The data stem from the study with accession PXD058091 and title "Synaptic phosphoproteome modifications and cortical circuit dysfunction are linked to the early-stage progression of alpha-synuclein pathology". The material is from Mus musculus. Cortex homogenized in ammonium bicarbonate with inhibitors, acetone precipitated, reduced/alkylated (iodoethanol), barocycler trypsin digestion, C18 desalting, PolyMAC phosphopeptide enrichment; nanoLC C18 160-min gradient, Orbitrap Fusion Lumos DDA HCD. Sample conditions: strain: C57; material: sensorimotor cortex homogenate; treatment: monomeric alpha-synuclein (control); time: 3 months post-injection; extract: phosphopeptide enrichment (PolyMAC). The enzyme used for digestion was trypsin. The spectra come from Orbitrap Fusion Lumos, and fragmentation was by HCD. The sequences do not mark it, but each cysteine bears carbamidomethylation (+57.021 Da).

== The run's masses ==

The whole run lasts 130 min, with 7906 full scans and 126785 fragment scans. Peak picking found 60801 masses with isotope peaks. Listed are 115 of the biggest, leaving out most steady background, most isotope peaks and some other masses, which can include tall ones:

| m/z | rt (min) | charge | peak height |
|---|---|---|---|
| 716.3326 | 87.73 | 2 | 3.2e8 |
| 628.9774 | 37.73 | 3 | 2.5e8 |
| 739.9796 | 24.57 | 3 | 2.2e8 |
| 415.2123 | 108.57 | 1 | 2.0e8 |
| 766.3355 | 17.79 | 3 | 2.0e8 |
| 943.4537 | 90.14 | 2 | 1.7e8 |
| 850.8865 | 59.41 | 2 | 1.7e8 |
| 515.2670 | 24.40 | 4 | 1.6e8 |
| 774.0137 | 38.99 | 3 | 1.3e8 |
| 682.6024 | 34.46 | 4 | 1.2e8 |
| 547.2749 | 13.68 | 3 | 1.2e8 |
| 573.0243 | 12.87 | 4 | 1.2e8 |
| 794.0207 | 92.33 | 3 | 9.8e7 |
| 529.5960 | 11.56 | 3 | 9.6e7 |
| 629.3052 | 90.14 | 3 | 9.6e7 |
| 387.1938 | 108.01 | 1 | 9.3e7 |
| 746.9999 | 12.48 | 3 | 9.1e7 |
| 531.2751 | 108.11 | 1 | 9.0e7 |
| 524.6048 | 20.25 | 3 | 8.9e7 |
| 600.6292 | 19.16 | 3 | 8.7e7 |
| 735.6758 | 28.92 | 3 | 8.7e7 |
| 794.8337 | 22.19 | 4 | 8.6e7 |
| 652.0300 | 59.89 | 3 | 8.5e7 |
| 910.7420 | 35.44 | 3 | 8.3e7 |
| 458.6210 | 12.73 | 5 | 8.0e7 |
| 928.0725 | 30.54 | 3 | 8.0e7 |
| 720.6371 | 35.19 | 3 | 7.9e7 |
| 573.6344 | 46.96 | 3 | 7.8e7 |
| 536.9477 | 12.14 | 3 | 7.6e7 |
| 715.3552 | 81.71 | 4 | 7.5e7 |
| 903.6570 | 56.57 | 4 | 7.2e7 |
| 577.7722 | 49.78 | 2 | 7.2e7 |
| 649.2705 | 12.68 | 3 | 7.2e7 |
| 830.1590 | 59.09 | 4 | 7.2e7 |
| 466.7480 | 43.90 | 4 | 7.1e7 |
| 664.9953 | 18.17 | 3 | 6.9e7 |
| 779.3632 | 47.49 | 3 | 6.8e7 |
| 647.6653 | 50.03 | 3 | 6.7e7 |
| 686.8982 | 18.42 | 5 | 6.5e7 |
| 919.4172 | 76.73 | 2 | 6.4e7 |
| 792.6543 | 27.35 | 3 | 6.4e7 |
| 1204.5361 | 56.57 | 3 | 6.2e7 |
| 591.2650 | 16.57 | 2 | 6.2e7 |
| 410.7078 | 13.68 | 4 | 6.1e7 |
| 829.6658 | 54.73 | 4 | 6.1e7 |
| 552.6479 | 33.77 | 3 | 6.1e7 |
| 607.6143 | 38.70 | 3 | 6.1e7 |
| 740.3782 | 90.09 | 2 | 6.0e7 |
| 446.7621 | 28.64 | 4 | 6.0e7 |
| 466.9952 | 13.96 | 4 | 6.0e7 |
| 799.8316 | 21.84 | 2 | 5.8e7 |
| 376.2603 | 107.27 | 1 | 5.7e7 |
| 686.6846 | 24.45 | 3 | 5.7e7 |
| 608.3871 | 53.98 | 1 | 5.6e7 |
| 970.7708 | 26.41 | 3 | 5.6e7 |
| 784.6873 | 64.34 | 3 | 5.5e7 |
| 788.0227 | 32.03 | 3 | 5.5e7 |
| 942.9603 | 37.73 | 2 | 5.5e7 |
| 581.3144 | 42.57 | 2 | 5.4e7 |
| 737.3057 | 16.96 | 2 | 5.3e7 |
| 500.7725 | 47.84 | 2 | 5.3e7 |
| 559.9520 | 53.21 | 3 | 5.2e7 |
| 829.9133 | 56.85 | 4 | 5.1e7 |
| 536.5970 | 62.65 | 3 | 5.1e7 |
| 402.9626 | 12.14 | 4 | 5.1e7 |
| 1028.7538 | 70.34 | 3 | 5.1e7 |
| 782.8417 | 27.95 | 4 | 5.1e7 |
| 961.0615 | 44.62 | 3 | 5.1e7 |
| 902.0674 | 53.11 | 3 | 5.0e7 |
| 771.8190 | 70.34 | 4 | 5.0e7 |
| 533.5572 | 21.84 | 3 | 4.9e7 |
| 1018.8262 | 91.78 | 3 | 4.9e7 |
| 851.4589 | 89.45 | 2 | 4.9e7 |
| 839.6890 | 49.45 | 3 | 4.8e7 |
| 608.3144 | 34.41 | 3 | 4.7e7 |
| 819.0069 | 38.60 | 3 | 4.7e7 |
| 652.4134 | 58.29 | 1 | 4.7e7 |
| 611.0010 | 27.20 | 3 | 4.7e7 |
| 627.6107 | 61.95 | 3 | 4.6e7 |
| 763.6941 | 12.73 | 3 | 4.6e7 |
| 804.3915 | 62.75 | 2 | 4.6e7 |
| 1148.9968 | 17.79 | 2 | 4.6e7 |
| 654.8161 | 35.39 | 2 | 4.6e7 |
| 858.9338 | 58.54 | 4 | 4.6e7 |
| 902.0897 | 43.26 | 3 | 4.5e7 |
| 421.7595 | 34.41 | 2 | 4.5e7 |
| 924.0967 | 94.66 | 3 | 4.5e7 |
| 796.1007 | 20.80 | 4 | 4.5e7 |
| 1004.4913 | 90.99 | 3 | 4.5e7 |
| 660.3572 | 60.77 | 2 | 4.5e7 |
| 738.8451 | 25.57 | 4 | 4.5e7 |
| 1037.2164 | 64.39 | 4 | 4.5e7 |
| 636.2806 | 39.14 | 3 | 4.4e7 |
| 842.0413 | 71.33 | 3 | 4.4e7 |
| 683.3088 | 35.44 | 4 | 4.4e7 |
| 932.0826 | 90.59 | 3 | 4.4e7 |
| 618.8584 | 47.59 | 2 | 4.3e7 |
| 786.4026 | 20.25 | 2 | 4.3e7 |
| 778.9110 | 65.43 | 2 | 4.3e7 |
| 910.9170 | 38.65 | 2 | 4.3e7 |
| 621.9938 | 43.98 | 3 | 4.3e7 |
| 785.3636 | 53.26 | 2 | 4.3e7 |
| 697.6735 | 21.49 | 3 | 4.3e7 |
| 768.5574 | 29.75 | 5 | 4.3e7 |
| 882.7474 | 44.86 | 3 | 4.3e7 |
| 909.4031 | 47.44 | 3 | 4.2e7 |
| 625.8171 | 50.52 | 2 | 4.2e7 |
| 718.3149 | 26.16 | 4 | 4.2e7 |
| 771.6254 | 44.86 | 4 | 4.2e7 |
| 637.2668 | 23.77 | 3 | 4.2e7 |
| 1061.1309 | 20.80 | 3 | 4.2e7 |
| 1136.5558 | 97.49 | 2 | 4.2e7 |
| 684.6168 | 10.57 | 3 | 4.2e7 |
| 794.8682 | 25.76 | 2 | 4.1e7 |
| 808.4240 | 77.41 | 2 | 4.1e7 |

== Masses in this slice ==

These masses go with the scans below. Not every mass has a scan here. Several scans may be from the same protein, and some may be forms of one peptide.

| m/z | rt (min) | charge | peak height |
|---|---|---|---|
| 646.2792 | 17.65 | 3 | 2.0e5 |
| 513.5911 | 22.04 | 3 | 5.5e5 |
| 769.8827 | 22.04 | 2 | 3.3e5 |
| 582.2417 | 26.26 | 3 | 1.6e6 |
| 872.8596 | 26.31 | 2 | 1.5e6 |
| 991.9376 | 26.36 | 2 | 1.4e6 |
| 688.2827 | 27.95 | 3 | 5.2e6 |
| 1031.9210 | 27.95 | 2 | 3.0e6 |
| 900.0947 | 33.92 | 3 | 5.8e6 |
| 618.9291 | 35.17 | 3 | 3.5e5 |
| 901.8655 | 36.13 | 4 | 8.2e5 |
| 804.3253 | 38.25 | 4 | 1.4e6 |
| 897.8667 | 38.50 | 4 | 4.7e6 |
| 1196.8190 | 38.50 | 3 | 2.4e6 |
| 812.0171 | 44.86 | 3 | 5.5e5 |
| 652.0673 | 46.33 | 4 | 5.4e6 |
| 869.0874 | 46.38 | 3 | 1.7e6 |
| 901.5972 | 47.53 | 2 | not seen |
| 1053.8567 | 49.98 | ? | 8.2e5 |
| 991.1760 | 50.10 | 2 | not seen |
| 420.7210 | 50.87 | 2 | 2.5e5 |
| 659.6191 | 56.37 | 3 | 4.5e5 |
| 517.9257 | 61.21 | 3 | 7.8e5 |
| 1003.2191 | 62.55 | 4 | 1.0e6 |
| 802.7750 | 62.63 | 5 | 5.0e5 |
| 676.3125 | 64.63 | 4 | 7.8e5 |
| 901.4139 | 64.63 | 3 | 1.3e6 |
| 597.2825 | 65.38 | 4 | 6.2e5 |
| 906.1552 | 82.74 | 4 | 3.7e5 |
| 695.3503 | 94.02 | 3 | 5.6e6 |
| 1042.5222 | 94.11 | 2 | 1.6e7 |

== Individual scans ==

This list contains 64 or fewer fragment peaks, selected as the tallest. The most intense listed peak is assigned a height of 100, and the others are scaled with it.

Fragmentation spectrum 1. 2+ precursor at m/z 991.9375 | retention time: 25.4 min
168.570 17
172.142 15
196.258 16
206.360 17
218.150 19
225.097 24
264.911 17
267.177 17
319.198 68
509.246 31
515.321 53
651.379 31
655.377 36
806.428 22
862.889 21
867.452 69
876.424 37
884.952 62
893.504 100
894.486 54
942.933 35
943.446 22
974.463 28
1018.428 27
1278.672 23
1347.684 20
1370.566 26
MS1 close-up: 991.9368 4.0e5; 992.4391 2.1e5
Putative IDs:
1. KSHSS(ph)PSLNPDAS(ph)PVTAK, 0.65
2. KS(ph)HSSPSLNPDAS(ph)PVTAK, 0.15
3. KSHS(ph)SPSLNPDAS(ph)PVTAK, 0.10
The fragments leave the site open.
Source protein: PH and SEC7 domain-containing protein 3 (Psd3, Q2PFD7)
Marked peaks, taking the likeliest candidate: y2+ (218.150); y3+ (319.198); y5+ (515.321); b9+ (1018.428); y7-H3PO4+ (655.377); y9-H3PO4+ (867.452); y13-H3PO4+ (1278.672); b5-H3PO4+ (509.246); b8-H3PO4+ (806.428); b13-H3PO4+ (1370.566); prec-H3PO4++ (942.933); int SH (225.097)

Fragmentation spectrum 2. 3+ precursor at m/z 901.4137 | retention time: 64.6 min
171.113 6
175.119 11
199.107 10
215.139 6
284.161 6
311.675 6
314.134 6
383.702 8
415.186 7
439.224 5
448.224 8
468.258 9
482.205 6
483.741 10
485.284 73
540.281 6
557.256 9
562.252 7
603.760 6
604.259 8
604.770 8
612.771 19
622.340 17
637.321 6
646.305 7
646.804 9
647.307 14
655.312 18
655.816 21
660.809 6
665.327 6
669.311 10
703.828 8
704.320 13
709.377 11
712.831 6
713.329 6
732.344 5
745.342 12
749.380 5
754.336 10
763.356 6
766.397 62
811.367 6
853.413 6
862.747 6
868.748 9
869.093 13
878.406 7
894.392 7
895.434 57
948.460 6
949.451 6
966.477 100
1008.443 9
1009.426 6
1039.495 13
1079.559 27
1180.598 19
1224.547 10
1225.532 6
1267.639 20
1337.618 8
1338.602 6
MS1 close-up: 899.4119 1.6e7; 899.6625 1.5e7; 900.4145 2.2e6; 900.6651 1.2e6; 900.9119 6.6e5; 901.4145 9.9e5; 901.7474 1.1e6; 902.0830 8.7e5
Putative IDs:
1. TPSELHNDNFS(ph)LSTIAEGSHPNVR, 0.99
Source protein: Chondroitin sulfate proteoglycan 5 (Cspg5, Q71M36)
Marked peaks: y1+ (175.119); y4+ (485.284); y5+ (622.340); y5++ (311.675); y6+ (709.377); y7+ (766.397); y7++ (383.702); y8+ (895.434); y8++ (448.224); y9+ (966.477); y9++ (483.741); y10+ (1079.559); y10++ (540.281); y11+ (1180.598); y12+ (1267.639); b2+ (199.107); b4+ (415.186); b6+ (665.327); b8+ (894.392); b9+ (1008.443); y4-NH3+ (468.258); y7-NH3+ (749.380); y8-NH3+ (878.406); y8-H2O++ (439.224); y9-H2O+ (948.460); y9-NH3+ (949.451); b6-H2O+ (647.307); b11-H3PO4+ (1224.547); b11-H3PO4++ (612.771); b12-H3PO4+ (1337.618); b12-H3PO4++ (669.311); b13-H3PO4++ (712.831); b14-H3PO4++ (763.356); a2+ (171.113); prec-H3PO4+++ (868.748); int TI (215.139); int PSE (314.134); b13-H3PO4++ isotope (713.329)

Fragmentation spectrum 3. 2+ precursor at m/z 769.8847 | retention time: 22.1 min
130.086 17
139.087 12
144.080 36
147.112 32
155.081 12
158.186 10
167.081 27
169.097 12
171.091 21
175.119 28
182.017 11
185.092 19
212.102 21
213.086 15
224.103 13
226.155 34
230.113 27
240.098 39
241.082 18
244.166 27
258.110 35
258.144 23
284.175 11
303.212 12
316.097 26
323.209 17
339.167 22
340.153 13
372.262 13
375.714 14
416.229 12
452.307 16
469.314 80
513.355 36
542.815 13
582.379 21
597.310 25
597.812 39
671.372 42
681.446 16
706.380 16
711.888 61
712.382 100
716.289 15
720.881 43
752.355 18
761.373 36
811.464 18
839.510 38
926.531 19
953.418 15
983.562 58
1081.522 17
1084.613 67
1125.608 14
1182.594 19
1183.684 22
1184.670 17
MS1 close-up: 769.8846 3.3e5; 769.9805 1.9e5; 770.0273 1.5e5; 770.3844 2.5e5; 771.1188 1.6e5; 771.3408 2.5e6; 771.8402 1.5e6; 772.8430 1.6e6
Putative IDs:
1. QEVTGSSAVS(ph)PIRK, 0.99
Source protein: Connector enhancer of kinase suppressor of ras 2 (Cnksr2, Q80YA9)
Marked peaks: y1+ (147.112); y2+ (303.212); y4+ (513.355); y10+ (1081.522); y11+ (1182.594); b2+ (258.110); y1-NH3+ (130.086); y5-H3PO4+ (582.379); y6-H3PO4+ (681.446); y8-H3PO4+ (839.510); y9-H3PO4+ (926.531); y10-H3PO4+ (983.562); y11-H3PO4+ (1084.613); y11-H3PO4++ (542.815); y12-H3PO4+ (1183.684); b2-H2O+ (240.098); b2-NH3+ (241.082); b3-H2O+ (339.167); b3-NH3+ (340.153); a2+ (230.113); prec-H3PO4++ (720.881); prec-NH3++ (761.373); int VTG (258.144)

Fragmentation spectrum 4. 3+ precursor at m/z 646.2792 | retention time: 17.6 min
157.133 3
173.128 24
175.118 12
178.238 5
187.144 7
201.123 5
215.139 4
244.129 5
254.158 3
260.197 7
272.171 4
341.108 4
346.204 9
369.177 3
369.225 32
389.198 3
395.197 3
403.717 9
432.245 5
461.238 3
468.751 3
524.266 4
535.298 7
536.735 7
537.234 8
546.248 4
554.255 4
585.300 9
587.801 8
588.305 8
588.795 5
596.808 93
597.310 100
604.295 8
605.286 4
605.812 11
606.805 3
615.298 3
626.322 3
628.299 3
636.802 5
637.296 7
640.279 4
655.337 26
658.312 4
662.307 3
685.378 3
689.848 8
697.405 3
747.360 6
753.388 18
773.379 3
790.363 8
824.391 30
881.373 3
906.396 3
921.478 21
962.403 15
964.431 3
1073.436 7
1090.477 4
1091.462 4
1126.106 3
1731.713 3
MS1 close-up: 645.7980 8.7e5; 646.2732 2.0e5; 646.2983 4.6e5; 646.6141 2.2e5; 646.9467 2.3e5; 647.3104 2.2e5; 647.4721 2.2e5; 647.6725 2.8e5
Putative IDs:
1. GSNSDS(ph)PPGHPAPAPSPER, 0.90
Source protein: Ankyrin repeat domain-containing protein 63 (Ankrd63, A2ARS0)
Marked peaks: y1+ (175.118); y5+ (585.300); y7+ (753.388); y9+ (921.478); y9++ (461.238); y12++ (606.805); y13++ (655.337); y8-H2O++ (403.717); y14-H3PO4++ (689.848); y15-H3PO4++ (747.360); prec-H2O+++ (640.279)

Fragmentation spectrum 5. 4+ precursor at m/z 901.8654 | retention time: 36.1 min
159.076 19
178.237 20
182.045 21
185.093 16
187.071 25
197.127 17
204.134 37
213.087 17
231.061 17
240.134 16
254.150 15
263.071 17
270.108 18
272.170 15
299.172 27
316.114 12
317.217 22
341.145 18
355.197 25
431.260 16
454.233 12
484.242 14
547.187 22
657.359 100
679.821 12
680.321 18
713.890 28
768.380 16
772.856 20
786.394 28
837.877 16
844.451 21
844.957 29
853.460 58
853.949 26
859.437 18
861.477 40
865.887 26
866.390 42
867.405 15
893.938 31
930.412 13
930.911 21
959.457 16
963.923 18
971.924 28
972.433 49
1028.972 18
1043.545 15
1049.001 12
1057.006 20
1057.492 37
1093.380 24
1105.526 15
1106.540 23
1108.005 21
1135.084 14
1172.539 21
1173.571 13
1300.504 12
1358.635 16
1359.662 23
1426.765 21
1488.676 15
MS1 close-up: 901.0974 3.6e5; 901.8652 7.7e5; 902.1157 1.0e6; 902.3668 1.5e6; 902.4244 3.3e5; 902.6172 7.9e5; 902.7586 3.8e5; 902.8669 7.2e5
Putative IDs:
1. DM(ox)KGGQDDDDAETGLT(ph)EGEGEGEEEKEPENLGK, 0.60
2. DM(ox)KGGQDDDDAET(ph)GLTEGEGEGEEEKEPENLGK, 0.30
The fragments leave the site open.
Source protein: Synaptotagmin-2 (Syt2, P46097)
Marked peaks, taking the likeliest candidate: y2+ (204.134); y3+ (317.217); y4+ (431.260); y6+ (657.359); y7+ (786.394); y9+ (1043.545); y12+ (1358.635); y12++ (679.821); y14++ (772.856); y16++ (865.887); y17++ (930.412); b2+ (263.071); b10+ (1093.380); b10++ (547.187); y7-H2O+ (768.380); y18-H3PO4++ (971.924); int DAE (316.114); int PEN (341.145); int KEP (355.197); int EKEP (484.242); y12++ isotope (680.321); y16++ isotope (866.390); y17++ isotope (930.911); y18-H3PO4++ isotope (972.433)

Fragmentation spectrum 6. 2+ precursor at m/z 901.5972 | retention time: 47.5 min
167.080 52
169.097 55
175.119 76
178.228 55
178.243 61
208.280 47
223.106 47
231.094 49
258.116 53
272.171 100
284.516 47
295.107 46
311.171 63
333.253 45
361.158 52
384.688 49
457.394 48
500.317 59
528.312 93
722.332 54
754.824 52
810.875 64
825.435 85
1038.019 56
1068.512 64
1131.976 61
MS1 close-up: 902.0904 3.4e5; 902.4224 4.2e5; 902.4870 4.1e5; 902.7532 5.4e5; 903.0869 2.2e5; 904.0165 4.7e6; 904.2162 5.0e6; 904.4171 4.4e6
Putative IDs: unknown

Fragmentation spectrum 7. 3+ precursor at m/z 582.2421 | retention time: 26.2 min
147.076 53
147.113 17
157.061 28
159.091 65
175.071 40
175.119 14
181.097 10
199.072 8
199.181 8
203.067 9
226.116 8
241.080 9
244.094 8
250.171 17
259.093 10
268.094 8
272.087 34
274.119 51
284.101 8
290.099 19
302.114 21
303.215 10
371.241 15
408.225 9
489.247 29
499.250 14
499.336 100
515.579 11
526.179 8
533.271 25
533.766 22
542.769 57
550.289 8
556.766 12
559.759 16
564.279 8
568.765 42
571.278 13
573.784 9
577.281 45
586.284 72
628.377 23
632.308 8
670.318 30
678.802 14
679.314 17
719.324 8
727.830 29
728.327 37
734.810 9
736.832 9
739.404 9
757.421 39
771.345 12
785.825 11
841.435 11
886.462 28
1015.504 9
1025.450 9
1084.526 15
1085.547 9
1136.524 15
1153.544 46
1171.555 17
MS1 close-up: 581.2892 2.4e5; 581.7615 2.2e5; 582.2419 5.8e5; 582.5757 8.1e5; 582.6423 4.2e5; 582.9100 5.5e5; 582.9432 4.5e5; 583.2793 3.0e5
Putative IDs:
1. SSDWSS(ph)EEEEPVRK, 0.98
Source protein: Atlastin-1 (Atl1, Q8BH66)
Marked peaks: y1+ (147.113); y2+ (303.215); y4+ (499.336); y4++ (250.171); y5+ (628.377); y6+ (757.421); y7+ (886.462); y8+ (1015.504); y12++ (785.825); b2+ (175.071); b3+ (290.099); y6-H2O+ (739.404); y8-H2O++ (499.250); y9-H3PO4+ (1084.526); y9-H3PO4++ (542.769); y10-H3PO4+ (1171.555); y10-H3PO4++ (586.284); y12-H3PO4++ (736.832); b2-H2O+ (157.061); b3-H2O+ (272.087); a2+ (147.076); int SD (203.067); int EE-H2O (241.080); int EE (259.093); int WS (274.119); int DW (302.114); imm. W (159.091)

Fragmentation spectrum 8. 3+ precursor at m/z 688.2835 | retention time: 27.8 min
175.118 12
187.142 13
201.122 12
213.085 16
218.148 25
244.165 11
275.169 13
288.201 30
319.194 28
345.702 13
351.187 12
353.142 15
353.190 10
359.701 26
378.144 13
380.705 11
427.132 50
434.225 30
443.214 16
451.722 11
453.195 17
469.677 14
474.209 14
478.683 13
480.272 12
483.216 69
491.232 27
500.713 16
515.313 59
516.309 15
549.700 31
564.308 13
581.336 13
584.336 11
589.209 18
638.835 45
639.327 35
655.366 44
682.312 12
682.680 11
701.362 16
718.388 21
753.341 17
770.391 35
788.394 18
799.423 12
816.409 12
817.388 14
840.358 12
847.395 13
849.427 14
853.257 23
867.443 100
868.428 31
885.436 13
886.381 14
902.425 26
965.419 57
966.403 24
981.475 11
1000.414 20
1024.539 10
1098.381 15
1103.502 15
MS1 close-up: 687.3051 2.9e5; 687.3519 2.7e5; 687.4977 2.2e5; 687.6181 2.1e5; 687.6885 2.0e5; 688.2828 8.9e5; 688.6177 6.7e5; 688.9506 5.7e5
Putative IDs:
1. KSHS(ph)S(ph)PSLNPDAS(ph)PVTAK, 0.85
2. KSHSS(ph)PS(ph)LNPDAS(ph)PVTAK, 0.05
3. KS(ph)HSS(ph)PSLNPDAS(ph)PVTAK, 0.05
The fragments leave the site open.
Source protein: PH and SEC7 domain-containing protein 3 (Psd3, Q2PFD7)
Marked peaks, taking the likeliest candidate: y2+ (218.148); y3+ (319.194); y5+ (515.313); y6+ (682.312); y7+ (753.341); y9+ (965.419); y9++ (483.216); b3+ (353.190); b9+ (1098.381); b9++ (549.700); y2-NH3+ (201.122); y6-H3PO4+ (584.336); y7-H3PO4+ (655.366); y8-H3PO4+ (770.391); y9-H3PO4+ (867.443); y9-H3PO4++ (434.225); y9-H2O++ (474.209); b5-H3PO4+ (589.209); b7-H2O+ (853.257); b7-H2O++ (427.132); b8-H3PO4+ (886.381); b9-H3PO4+ (1000.414); b9-H3PO4++ (500.713); int PD (213.085)

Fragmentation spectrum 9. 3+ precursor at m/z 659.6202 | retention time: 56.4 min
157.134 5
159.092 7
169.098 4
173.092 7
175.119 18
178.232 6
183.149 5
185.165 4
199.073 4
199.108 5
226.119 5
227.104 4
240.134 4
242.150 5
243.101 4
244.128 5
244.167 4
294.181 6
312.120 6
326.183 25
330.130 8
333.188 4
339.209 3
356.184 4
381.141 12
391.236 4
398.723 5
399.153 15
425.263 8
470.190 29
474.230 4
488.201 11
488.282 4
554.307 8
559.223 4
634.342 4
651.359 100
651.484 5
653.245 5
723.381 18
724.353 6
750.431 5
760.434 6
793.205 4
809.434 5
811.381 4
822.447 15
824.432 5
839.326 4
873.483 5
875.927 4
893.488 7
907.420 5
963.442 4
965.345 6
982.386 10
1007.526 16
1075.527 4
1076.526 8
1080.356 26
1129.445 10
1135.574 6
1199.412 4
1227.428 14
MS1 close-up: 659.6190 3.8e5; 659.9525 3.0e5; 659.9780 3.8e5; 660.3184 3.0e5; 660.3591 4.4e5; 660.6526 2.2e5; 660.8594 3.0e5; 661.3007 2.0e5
Putative IDs:
1. S(ph)SIHSEEDDFVPELHR, 0.40
2. SSIHS(ph)EEDDFVPELHR, 0.25
3. SS(ph)IHSEEDDFVPELHR, 0.20
The fragments leave the site open.
Source protein: Rho GTPase-activating protein 32 (Arhgap32, Q811P8)
Marked peaks, taking the likeliest candidate: y1+ (175.119); y3+ (425.263); y4+ (554.307); y5+ (651.359); y5++ (326.183); y6+ (750.431); b9+ (1080.356); b10+ (1227.428); b9-H3PO4+ (982.386); b10-H3PO4+ (1129.445); int PE-CO (199.108); int PE (227.104)
Probably mixed in: ALQNAVSTFVNR [z=2] - y6+ (723.381); y7+ (822.447); y8+ (893.488); y9+ (1007.526)

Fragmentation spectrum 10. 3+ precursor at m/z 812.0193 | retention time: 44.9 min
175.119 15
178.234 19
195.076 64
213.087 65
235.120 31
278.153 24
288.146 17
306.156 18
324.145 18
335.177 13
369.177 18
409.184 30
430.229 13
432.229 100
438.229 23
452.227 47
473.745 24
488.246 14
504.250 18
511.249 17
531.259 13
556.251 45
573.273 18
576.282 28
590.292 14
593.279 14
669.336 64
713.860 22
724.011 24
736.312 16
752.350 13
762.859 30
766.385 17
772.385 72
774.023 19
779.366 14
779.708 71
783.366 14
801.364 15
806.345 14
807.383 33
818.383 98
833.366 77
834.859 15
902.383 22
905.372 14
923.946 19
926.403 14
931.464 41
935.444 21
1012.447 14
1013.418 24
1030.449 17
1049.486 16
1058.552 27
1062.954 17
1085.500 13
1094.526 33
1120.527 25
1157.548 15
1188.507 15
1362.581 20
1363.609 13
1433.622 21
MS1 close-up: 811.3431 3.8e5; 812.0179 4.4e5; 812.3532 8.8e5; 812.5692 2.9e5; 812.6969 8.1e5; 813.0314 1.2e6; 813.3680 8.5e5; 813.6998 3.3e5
Putative IDs:
1. DGVHFLPHASSSAQS(ph)PCGSPGMK, 0.95
Source protein: Girdin (Ccdc88a, Q5SNZ0)
Marked peaks: y2+ (278.153); y3+ (335.177); y4+ (432.229); y6+ (576.282); y7+ (736.312); y8+ (833.366); b4+ (409.184); b5+ (556.251); b6+ (669.336); b7+ (766.385); b8++ (452.227); b10++ (531.259); y9-H3PO4+ (902.383); y10-H3PO4+ (1030.449); y12-H3PO4+ (1188.507); y14-H3PO4+ (1362.581); y15-H3PO4+ (1433.622); b15-H3PO4++ (752.350); prec-H3PO4+++ (779.366); prec-NH3+++ (806.345); int PHA (306.156)

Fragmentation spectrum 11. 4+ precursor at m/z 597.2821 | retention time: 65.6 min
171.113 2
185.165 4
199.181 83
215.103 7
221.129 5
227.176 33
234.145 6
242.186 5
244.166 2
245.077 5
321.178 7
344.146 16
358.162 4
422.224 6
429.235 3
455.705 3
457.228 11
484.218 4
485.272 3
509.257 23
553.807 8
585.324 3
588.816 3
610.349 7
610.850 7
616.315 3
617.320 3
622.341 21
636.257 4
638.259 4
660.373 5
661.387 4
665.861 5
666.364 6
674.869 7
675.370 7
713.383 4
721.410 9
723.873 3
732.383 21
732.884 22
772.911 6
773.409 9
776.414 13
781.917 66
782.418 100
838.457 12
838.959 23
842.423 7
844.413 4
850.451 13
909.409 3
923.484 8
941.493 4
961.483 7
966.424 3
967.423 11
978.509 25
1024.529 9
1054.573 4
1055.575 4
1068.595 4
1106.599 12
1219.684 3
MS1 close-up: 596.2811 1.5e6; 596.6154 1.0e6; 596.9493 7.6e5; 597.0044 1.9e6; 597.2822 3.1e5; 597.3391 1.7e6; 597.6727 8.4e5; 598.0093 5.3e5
Putative IDs: not identified

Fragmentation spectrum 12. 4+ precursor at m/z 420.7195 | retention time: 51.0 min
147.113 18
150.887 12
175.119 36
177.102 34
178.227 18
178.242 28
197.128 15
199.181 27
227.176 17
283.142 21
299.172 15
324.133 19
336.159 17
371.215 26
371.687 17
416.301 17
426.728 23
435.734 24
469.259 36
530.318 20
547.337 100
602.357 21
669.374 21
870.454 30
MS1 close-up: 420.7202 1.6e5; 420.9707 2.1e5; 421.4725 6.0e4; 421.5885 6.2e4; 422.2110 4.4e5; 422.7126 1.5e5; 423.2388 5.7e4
Putative IDs:
1. ILTDYGFEGHPFRK, 0.85
2. none of these, 0.15
Source protein: NADH dehydrogenase [ubiquinone] iron-sulfur protein 3, mitochondrial (Ndufs3, Q9DCT2)
Marked peaks: y1+ (147.113); y4+ (547.337); y6++ (371.215); y7+ (870.454); y7++ (435.734); b2+ (227.176); y7-H2O++ (426.728); a2+ (199.181); int EGH (324.133)

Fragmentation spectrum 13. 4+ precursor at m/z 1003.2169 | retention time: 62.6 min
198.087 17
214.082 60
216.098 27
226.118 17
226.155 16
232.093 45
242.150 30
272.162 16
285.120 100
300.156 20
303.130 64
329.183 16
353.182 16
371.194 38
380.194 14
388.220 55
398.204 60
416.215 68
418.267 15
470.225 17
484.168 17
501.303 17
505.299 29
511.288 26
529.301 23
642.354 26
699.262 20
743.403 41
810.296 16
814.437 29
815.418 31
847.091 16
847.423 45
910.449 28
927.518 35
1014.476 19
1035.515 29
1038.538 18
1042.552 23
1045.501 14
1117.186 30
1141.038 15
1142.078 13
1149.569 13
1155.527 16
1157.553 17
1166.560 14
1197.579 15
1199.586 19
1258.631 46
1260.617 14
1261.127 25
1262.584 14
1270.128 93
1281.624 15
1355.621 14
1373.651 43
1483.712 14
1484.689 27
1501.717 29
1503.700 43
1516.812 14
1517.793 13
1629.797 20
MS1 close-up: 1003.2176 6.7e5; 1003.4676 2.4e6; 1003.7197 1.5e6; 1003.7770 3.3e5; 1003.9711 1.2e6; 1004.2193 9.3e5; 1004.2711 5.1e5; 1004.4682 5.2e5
Putative IDs:
1. SGSALLQSQS(ph)STEDPKDEPTELKQDSEDLATHSSALK, 0.30
2. SGSALLQSQSS(ph)TEDPKDEPTELKQDSEDLATHSSALK, 0.25
3. SGSALLQS(ph)QSSTEDPKDEPTELKQDSEDLATHSSALK, 0.25
4. SGSALLQSQSST(ph)EDPKDEPTELKQDSEDLATHSSALK, 0.15
The fragments leave the site open.
Source protein: E3 ubiquitin-protein ligase BRE1A (Rnf20, Q5DTM8)
Marked peaks, taking the likeliest candidate: y4+ (418.267); y5+ (505.299); y6+ (642.354); y7+ (743.403); y8+ (814.437); y9+ (927.518); y10+ (1042.552); y12+ (1258.631); y13+ (1373.651); y14+ (1501.717); y15+ (1629.797); y15++ (815.418); y19++ (1035.515); y21++ (1157.553); y23++ (1270.128); y23+++ (847.091); b3+ (232.093); b4+ (303.130); b5+ (416.215); b6+ (529.301); y13-H2O+ (1355.621); y14-H2O+ (1483.712); y14-NH3+ (1484.689); y23-H2O++ (1261.127); b3-H2O+ (214.082); b4-H2O+ (285.120); b5-H2O+ (398.204); b6-H2O+ (511.288); a5+ (388.220); a6+ (501.303); int QS-H2O (198.087); int QS (216.098); int PK (226.155); int LQ (242.150); int SAL (272.162); int DLA (300.156); int LQS (329.183); int EDPK (470.225); y23+++ isotope (847.423)

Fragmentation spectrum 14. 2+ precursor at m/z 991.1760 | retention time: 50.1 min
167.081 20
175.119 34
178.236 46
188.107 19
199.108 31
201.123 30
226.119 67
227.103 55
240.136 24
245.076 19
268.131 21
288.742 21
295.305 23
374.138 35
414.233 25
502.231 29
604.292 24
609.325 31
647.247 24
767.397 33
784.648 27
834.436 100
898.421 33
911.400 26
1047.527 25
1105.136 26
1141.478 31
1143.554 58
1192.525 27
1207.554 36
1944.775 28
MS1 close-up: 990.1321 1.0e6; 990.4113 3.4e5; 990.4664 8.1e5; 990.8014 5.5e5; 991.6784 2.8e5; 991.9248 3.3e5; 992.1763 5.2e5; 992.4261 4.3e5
Putative IDs: no reliable match

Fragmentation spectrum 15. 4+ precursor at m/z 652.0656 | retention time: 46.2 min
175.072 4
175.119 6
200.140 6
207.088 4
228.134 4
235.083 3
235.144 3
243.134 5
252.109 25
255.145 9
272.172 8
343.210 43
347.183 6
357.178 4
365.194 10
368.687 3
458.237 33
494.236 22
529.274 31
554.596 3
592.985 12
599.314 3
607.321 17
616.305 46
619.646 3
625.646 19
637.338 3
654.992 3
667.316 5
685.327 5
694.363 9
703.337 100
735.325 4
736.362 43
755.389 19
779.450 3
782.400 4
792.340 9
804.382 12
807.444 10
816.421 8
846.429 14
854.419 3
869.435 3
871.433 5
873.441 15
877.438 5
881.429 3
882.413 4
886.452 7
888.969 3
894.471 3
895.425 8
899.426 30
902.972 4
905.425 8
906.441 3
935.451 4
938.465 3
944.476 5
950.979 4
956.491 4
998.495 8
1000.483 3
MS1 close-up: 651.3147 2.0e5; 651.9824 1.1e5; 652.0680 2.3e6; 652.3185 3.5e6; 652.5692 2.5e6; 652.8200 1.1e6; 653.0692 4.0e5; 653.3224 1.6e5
Putative IDs:
1. HNIEIEYVPRKS(ph)DAGISSADAPR, 0.99
Source protein: Leucine-rich repeat and immunoglobulin-like domain-containing nogo receptor-interacting protein 1 (Lingo1, Q9D1T0)
Marked peaks: y1+ (175.119); y2+ (272.172); y3+ (343.210); y4+ (458.237); y5+ (529.274); y6+ (616.305); y7+ (703.337); y8+ (816.421); y9+ (873.441); y10+ (944.476); y15++ (804.382); y17++ (935.451); b2+ (252.109); b3+ (365.194); b4+ (494.236); b5+ (607.321); b6+ (736.362); b6++ (368.687); b7+ (899.426); b8+ (998.495); b13+++ (554.596); b15++ (895.425); y2-NH3+ (255.145); y7-H2O+ (685.327); y15-H3PO4++ (755.389); y17-H3PO4++ (886.452); y18-H3PO4++ (950.979); b2-NH3+ (235.083); b3-H2O+ (347.183); b13-H3PO4++ (782.400); b15-H3PO4++ (846.429); b16-H3PO4++ (902.972); a7+ (871.433); int SS (175.072); int NI-CO (200.140); int NI (228.134); int IE (243.134); int NIE (357.178); int PRKS(ph)DA (735.325)

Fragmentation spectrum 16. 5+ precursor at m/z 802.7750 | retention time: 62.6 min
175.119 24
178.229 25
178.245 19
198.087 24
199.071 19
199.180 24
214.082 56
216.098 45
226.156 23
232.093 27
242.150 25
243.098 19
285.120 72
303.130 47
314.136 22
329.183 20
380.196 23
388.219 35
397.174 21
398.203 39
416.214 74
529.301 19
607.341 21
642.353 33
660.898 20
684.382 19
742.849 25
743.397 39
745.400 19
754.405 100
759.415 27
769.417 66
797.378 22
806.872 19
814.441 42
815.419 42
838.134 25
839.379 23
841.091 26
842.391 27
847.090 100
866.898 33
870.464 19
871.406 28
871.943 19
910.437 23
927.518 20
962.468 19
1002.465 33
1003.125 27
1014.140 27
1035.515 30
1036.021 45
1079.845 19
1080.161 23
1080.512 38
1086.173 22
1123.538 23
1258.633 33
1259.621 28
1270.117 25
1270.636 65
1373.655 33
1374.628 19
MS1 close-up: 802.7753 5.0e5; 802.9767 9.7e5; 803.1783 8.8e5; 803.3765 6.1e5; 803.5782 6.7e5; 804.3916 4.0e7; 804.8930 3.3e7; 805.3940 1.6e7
Putative IDs:
1. SGSALLQS(ph)QSSTEDPKDEPTELKQDSEDLATHSSALK, 0.30
2. SGSALLQSQS(ph)STEDPKDEPTELKQDSEDLATHSSALK, 0.25
3. SGSALLQSQSS(ph)TEDPKDEPTELKQDSEDLATHSSALK, 0.20
4. SGSALLQSQSST(ph)EDPKDEPTELKQDSEDLATHSSALK, 0.10
The fragments leave the site open.
Source protein: E3 ubiquitin-protein ligase BRE1A (Rnf20, Q5DTM8)
Marked peaks, taking the likeliest candidate: y6+ (642.353); y7+ (743.397); y8+ (814.441); y9+ (927.518); y12+ (1258.633); y13+ (1373.655); y15++ (815.419); y16++ (871.943); y19++ (1035.515); y23++ (1270.117); y23+++ (847.090); b3+ (232.093); b4+ (303.130); b5+ (416.214); b6+ (529.301); y14-NH3++ (742.849); b3-H2O+ (214.082); b4-H2O+ (285.120); b5-H2O+ (398.203); a5+ (388.219); int GSA-H2O (198.087); int GSA (216.098); int GSAL (329.183); y19++ isotope (1036.021)

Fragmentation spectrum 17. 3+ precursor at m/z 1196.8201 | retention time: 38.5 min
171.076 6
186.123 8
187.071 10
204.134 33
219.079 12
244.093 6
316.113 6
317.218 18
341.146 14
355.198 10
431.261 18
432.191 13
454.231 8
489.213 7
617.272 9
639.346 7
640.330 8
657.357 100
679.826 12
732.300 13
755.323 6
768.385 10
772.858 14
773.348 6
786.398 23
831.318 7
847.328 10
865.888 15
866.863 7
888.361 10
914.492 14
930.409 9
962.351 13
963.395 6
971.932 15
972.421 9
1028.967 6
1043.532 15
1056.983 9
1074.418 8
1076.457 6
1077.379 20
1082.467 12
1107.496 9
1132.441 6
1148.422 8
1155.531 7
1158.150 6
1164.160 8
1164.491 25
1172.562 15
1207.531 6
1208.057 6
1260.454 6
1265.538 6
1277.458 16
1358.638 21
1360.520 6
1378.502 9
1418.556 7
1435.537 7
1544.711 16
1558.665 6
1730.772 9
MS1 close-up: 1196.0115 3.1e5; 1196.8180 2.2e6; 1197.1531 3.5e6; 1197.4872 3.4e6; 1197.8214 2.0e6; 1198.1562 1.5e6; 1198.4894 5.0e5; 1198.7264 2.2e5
Putative IDs:
1. DMKGGQDDDDAETGLT(ph)EGEGEGEEEKEPENLGK, 0.99
Source protein: Synaptotagmin-2 (Syt2, P46097)
Marked peaks: y2+ (204.134); y3+ (317.218); y4+ (431.261); y6+ (657.357); y7+ (786.398); y8+ (914.492); y9+ (1043.532); y12+ (1358.638); y12++ (679.826); y14+ (1544.711); y14++ (772.858); y16+ (1730.772); y16++ (865.888); y17++ (930.409); b4+ (432.191); b5+ (489.213); b6+ (617.272); b7+ (732.300); b8+ (847.328); b9+ (962.351); b10+ (1077.379); b11+ (1148.422); b12+ (1277.458); b13+ (1378.502); b14+ (1435.537); y2-H2O+ (186.123); y6-H2O+ (639.346); y6-NH3+ (640.330); y7-H2O+ (768.385); y18-H3PO4++ (971.932); y20-H3PO4++ (1056.983); y21-H3PO4++ (1107.496); y30-H3PO4++ (1558.665); a2+ (219.079); prec-H3PO4+++ (1164.160); int DA (187.071); int QD (244.093); int DAE (316.113); int PEN (341.146); int KEP (355.198); int PENL (454.231); prec-H3PO4+++ isotope (1164.491)

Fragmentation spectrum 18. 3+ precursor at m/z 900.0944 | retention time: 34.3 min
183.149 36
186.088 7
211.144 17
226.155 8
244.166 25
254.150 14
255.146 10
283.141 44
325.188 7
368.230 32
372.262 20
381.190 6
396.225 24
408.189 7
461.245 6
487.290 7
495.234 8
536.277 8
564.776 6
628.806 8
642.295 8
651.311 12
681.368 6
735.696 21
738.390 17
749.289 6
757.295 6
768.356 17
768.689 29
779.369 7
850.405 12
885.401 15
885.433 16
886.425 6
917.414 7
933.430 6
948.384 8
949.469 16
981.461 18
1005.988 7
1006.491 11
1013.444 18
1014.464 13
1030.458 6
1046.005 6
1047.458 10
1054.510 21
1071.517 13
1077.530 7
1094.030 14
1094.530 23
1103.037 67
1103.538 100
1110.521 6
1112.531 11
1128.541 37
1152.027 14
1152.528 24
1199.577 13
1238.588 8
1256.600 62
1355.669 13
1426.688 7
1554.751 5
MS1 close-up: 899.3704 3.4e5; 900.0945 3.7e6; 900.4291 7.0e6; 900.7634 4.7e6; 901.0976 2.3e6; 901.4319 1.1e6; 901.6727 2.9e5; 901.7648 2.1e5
Putative IDs:
1. GGAPLPPS(ph)GSKDQAVGAGGEFGGHDKPK, 0.60
2. GGAPLPPSGS(ph)KDQAVGAGGEFGGHDKPK, 0.40
The fragments leave the site open.
Source protein: Vesicular inhibitory amino acid transporter (Slc32a1, O35633)
Marked peaks, taking the likeliest candidate: y2+ (244.166); y3+ (372.262); y4+ (487.290); y6+ (681.368); y7+ (738.390); y10+ (1071.517); y11+ (1128.541); y11++ (564.776); y12+ (1199.577); y13+ (1256.600); y13++ (628.806); y14+ (1355.669); y16+ (1554.751); y23++ (1152.027); b3+ (186.088); b4+ (283.141); b5+ (396.225); y2-H2O+ (226.155); y11-H2O+ (1110.521); y13-H2O+ (1238.588); y21-H3PO4++ (1005.988); y23-H3PO4++ (1103.037); a4+ (255.146); a5+ (368.230); int PL-CO (183.149); int PL (211.144); int HDK (381.190); y21-H3PO4++ isotope (1006.491); y23-H3PO4++ isotope (1103.538); y23++ isotope (1152.528)

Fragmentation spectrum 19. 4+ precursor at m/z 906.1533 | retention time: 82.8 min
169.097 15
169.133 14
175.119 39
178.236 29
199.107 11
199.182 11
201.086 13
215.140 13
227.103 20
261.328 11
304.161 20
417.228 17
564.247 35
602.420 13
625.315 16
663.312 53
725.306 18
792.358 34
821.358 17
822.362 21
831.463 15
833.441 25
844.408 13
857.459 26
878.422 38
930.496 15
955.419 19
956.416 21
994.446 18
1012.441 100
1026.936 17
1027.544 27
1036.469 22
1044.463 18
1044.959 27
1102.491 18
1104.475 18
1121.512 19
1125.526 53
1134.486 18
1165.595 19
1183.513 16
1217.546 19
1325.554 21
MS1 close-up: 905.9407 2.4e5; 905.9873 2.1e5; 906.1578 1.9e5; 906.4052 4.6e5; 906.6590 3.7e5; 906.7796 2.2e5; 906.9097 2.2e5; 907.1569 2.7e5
Putative IDs:
1. EAEEQHPEAVNWEDRPST(ph)PTILGYEVMEER, 0.65
2. EAEEQHPEAVNWEDRPS(ph)TPTILGYEVMEER, 0.25
3. none of these, 0.10
The fragments leave the site open.
Source protein: Sorting nexin-16 (Snx16, Q8C080)
Marked peaks, taking the likeliest candidate: y1+ (175.119); y2+ (304.161); y4+ (564.247); y5+ (663.312); y6+ (792.358); y7+ (955.419); y8+ (1012.441); y9+ (1125.526); b2+ (201.086); b10-H2O+ (1102.491); b18-H3PO4++ (1044.463); int PT (199.107); int TI (215.140); int PE (227.103); y7+ isotope (956.416); b18-H3PO4++ isotope (1044.959)

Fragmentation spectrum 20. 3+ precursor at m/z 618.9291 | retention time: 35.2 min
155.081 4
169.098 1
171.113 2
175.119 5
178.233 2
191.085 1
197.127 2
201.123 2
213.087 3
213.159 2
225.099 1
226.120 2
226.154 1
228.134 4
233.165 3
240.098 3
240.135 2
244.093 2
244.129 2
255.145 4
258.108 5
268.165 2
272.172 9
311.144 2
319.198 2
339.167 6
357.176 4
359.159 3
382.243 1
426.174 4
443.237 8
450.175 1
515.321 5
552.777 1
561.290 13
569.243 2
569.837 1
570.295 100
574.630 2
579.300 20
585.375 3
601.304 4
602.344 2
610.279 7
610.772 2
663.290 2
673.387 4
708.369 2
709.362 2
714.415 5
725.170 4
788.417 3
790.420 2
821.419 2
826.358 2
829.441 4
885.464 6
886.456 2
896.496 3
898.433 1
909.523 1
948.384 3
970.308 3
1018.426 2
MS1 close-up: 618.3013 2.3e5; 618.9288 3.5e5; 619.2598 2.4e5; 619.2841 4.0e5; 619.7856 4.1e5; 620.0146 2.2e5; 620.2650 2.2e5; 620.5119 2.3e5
Putative IDs:
1. SHS(ph)S(ph)PSLNPDASPVTAK, 0.50
2. SHSS(ph)PS(ph)LNPDASPVTAK, 0.20
3. S(ph)HSS(ph)PSLNPDASPVTAK, 0.10
4. SHS(ph)SPS(ph)LNPDASPVTAK, 0.10
5. none of these, 0.10
The fragments leave the site open.
Source protein: PH and SEC7 domain-containing protein 3 (Psd3, Q2PFD7)
Marked peaks, taking the likeliest candidate: y3+ (319.198); y5+ (515.321); y6+ (602.344); y7+ (673.387); y8+ (788.417); y9+ (885.464); y9++ (443.237); b2+ (225.099); b8+ (970.308); y2-NH3+ (201.123); b6-H2O+ (725.170)

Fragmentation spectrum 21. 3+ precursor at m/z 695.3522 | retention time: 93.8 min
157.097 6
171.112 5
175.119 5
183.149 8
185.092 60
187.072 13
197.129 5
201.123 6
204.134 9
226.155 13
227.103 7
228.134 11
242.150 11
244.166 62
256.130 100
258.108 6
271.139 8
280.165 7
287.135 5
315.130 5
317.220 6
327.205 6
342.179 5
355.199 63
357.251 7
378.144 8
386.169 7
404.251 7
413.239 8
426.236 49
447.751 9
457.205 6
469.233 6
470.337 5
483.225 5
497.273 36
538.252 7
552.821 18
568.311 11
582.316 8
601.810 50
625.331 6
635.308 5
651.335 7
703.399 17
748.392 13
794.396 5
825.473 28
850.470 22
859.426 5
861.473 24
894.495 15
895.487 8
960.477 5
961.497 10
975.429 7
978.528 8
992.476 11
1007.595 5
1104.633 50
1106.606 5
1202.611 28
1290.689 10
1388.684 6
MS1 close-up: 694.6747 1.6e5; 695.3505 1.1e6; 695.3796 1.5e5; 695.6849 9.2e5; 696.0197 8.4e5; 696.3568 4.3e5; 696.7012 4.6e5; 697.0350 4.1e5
Putative IDs:
1. (ac)-AAAVAAAGAGEPLS(ph)PEELLPK, 0.99
Source protein: Mitochondrial import receptor subunit TOM22 homolog (Tomm22, Q9CPQ3)
Marked peaks: y2+ (244.166); y3+ (357.251); y4+ (470.337); y7+ (825.473); y7++ (413.239); y8+ (992.476); y10+ (1202.611); y10++ (601.810); y12+ (1388.684); y15++ (794.396); b2+ (185.092); b3+ (256.130); b4+ (355.199); b5+ (426.236); b6+ (497.273); b7+ (568.311); b8+ (625.331); y2-H2O+ (226.155); y8-H3PO4+ (894.495); y8-H3PO4++ (447.751); y10-H3PO4+ (1104.633); y10-H3PO4++ (552.821); y12-H3PO4+ (1290.689); a2+ (157.097); a3+ (228.134); a4+ (327.205); int AV (171.112); int GE (187.072); int EP (227.103); int AAV (242.150); int AGE (258.108); int AAAG (271.139); int GAGE (315.130); int PLS(ph) (378.144); int PEEL (469.233); int PEELL (582.316)

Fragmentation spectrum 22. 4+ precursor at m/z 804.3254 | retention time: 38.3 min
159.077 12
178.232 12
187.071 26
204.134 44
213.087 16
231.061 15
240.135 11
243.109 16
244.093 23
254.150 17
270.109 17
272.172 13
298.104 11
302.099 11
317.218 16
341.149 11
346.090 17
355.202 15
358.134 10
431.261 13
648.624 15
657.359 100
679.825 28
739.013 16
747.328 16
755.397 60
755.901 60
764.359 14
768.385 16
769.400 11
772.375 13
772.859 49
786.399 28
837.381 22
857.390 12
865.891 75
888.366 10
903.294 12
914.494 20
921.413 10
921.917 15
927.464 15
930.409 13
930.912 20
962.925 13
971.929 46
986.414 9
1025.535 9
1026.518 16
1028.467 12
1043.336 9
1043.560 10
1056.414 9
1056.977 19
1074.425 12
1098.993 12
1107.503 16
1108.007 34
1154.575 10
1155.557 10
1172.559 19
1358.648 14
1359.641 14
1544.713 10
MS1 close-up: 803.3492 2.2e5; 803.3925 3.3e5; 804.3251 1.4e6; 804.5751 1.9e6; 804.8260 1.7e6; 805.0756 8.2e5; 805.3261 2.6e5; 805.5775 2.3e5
Against scan 17, this peptide measures about 374.17 Da lighter. Shared peaks include that scan's y7+, y8+, y12+, y12++, y14+, y14++, y16++ and y17++. Moved by the same mass: that scan's b6+ to 243.109 (b3+ here), b7+ to 358.134 (b4+ here), b12+ to 903.294 (b9+ here).
Putative IDs:
1. GGQDDDDAETGLT(ph)EGEGEGEEEKEPENLGK, 0.98
Source protein: Synaptotagmin-2 (Syt2, P46097)
Marked peaks: y2+ (204.134); y3+ (317.218); y4+ (431.261); y6+ (657.359); y7+ (786.399); y8+ (914.494); y12+ (1358.648); y12++ (679.825); y14+ (1544.713); y14++ (772.859); y15++ (837.381); y16++ (865.891); y17++ (930.409); b3+ (243.109); b4+ (358.134); b9+ (903.294); y7-H2O+ (768.385); y9-H2O+ (1025.535); y9-NH3+ (1026.518); y10-H2O+ (1154.575); y10-NH3+ (1155.557); y17-H2O++ (921.413); y18-H3PO4++ (971.929); y19-H3PO4++ (1028.467); y20-H3PO4++ (1056.977); y21-H3PO4++ (1107.503); int TG (159.077); int DA (187.071); int DD (231.061); int QD (244.093); int DDA (302.099); int DDD (346.090); y17-H2O++ isotope (921.917); y17++ isotope (930.912); y21-H3PO4++ isotope (1108.007); y12+ isotope (1359.641)

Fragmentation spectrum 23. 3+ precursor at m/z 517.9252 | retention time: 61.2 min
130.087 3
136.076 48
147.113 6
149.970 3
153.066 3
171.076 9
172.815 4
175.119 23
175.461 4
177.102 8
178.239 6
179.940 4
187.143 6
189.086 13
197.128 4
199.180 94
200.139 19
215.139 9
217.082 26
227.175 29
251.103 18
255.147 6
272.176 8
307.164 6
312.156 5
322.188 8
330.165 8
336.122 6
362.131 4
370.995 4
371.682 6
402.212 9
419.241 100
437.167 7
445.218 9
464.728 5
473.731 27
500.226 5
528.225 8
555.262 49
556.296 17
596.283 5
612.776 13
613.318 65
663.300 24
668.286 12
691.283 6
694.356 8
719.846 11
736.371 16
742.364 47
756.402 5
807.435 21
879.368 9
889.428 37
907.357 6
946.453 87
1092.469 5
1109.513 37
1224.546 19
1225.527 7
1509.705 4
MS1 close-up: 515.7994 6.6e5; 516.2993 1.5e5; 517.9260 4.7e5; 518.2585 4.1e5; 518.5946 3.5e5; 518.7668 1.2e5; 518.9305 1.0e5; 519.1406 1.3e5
Against scan 12, this peptide measures about 128.10 Da lighter. Shared peaks include scan 12's b2+. Moved by the same mass, divided by the ion's charge: scan 12's y4+ to 419.241 (y3+ here), y6++ to 307.164 (y5++ here), y7+ to 742.364 (y6+ here), y7++ to 371.682 (y6++ here).
Putative IDs:
1. ILTDYGFEGHPFR, 0.99
Source protein: NADH dehydrogenase [ubiquinone] iron-sulfur protein 3, mitochondrial (Ndufs3, Q9DCT2)
Marked peaks: y1+ (175.119); y2+ (322.188); y3+ (419.241); y4+ (556.296); y5+ (613.318); y5++ (307.164); y6+ (742.364); y6++ (371.682); y7+ (889.428); y7++ (445.218); y8+ (946.453); y8++ (473.731); y9+ (1109.513); y9++ (555.262); y10+ (1224.546); y10++ (612.776); y11++ (663.300); y12++ (719.846); b2+ (227.175); y3-NH3+ (402.212); y8-H2O++ (464.728); a2+ (199.180); int LT-CO (187.143); int TD-CO (189.086); int LT-H2O (197.128); int LT (215.139); int TD (217.082); int LTD-H2O (312.156); int LTD (330.165); int DYG (336.122); int TDYG (437.167); imm. Y (136.076)

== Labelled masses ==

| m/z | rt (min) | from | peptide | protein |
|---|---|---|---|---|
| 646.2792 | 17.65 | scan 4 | GSNSDS(ph)PPGHPAPAPSPER | Ankrd63 |
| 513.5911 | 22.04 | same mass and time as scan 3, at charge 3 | QEVTGSSAVS(ph)PIRK | Cnksr2 |
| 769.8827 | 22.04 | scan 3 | QEVTGSSAVS(ph)PIRK | Cnksr2 |
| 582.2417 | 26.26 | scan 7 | SSDWSS(ph)EEEEPVRK | Atl1 |
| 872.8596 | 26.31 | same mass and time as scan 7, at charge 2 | SSDWSS(ph)EEEEPVRK | Atl1 |
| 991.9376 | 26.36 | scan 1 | KSHSS(ph)PSLNPDAS(ph)PVTAK (site uncertain) | Psd3 |
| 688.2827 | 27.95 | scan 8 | KSHS(ph)S(ph)PSLNPDAS(ph)PVTAK (site uncertain) | Psd3 |
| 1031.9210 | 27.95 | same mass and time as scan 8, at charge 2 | KSHS(ph)S(ph)PSLNPDAS(ph)PVTAK (site uncertain) | Psd3 |
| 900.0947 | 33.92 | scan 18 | GGAPLPPS(ph)GSKDQAVGAGGEFGGHDKPK (site uncertain) | Slc32a1 |
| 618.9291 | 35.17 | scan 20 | SHS(ph)S(ph)PSLNPDASPVTAK (site uncertain) | Psd3 |
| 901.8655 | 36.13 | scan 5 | DM(ox)KGGQDDDDAETGLT(ph)EGEGEGEEEKEPENLGK (site uncertain) | Syt2 |
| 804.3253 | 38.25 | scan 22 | GGQDDDDAETGLT(ph)EGEGEGEEEKEPENLGK | Syt2 |
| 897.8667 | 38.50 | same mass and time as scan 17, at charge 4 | DMKGGQDDDDAETGLT(ph)EGEGEGEEEKEPENLGK | Syt2 |
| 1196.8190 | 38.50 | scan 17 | DMKGGQDDDDAETGLT(ph)EGEGEGEEEKEPENLGK | Syt2 |
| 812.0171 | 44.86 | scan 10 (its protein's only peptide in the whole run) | DGVHFLPHASSSAQS(ph)PCGSPGMK | Ccdc88a (rests on one peptide) |
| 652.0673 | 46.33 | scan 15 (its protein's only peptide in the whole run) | HNIEIEYVPRKS(ph)DAGISSADAPR | Lingo1 (rests on one peptide) |
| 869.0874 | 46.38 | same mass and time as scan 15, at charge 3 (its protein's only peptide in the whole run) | HNIEIEYVPRKS(ph)DAGISSADAPR | Lingo1 (rests on one peptide) |
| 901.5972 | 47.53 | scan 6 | unknown | - |
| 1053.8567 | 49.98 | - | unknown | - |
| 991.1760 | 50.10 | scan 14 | unknown | - |
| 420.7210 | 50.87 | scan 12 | ILTDYGFEGHPFRK | Ndufs3 |
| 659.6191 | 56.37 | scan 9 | S(ph)SIHSEEDDFVPELHR (site uncertain) | Arhgap32 |
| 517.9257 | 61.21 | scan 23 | ILTDYGFEGHPFR | Ndufs3 |
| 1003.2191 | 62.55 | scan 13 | SGSALLQSQS(ph)STEDPKDEPTELKQDSEDLATHSSALK (site uncertain) | Rnf20 |
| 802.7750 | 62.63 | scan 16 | SGSALLQS(ph)QSSTEDPKDEPTELKQDSEDLATHSSALK (site uncertain) | Rnf20 |
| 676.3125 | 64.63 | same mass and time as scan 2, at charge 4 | TPSELHNDNFS(ph)LSTIAEGSHPNVR | Cspg5 |
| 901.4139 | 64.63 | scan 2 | TPSELHNDNFS(ph)LSTIAEGSHPNVR | Cspg5 |
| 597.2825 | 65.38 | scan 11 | unknown | - |
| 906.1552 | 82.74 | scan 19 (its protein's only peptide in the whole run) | EAEEQHPEAVNWEDRPST(ph)PTILGYEVMEER (site uncertain) | Snx16 (rests on one peptide) |
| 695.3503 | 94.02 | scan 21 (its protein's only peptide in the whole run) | (ac)-AAAVAAAGAGEPLS(ph)PEELLPK | Tomm22 (rests on one peptide) |
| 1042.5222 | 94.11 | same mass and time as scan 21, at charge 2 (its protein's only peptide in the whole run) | (ac)-AAAVAAAGAGEPLS(ph)PEELLPK | Tomm22 (rests on one peptide) |

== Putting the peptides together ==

- Scans 1, 8 and 20: 2 peptides of PH and SEC7 domain-containing protein 3 (Psd3, Q2PFD7). These scans cover residues 997-1014 of its 1037 residues.
- Scans 5, 17 and 22: 2 peptides of Synaptotagmin-2 (Syt2, P46097). These scans cover residues 113-145 of its 422 residues.
- Scans 12 and 23: 2 peptides of NADH dehydrogenase [ubiquinone] iron-sulfur protein 3, mitochondrial (Ndufs3, Q9DCT2). These scans cover residues 186-199 of its 263 residues.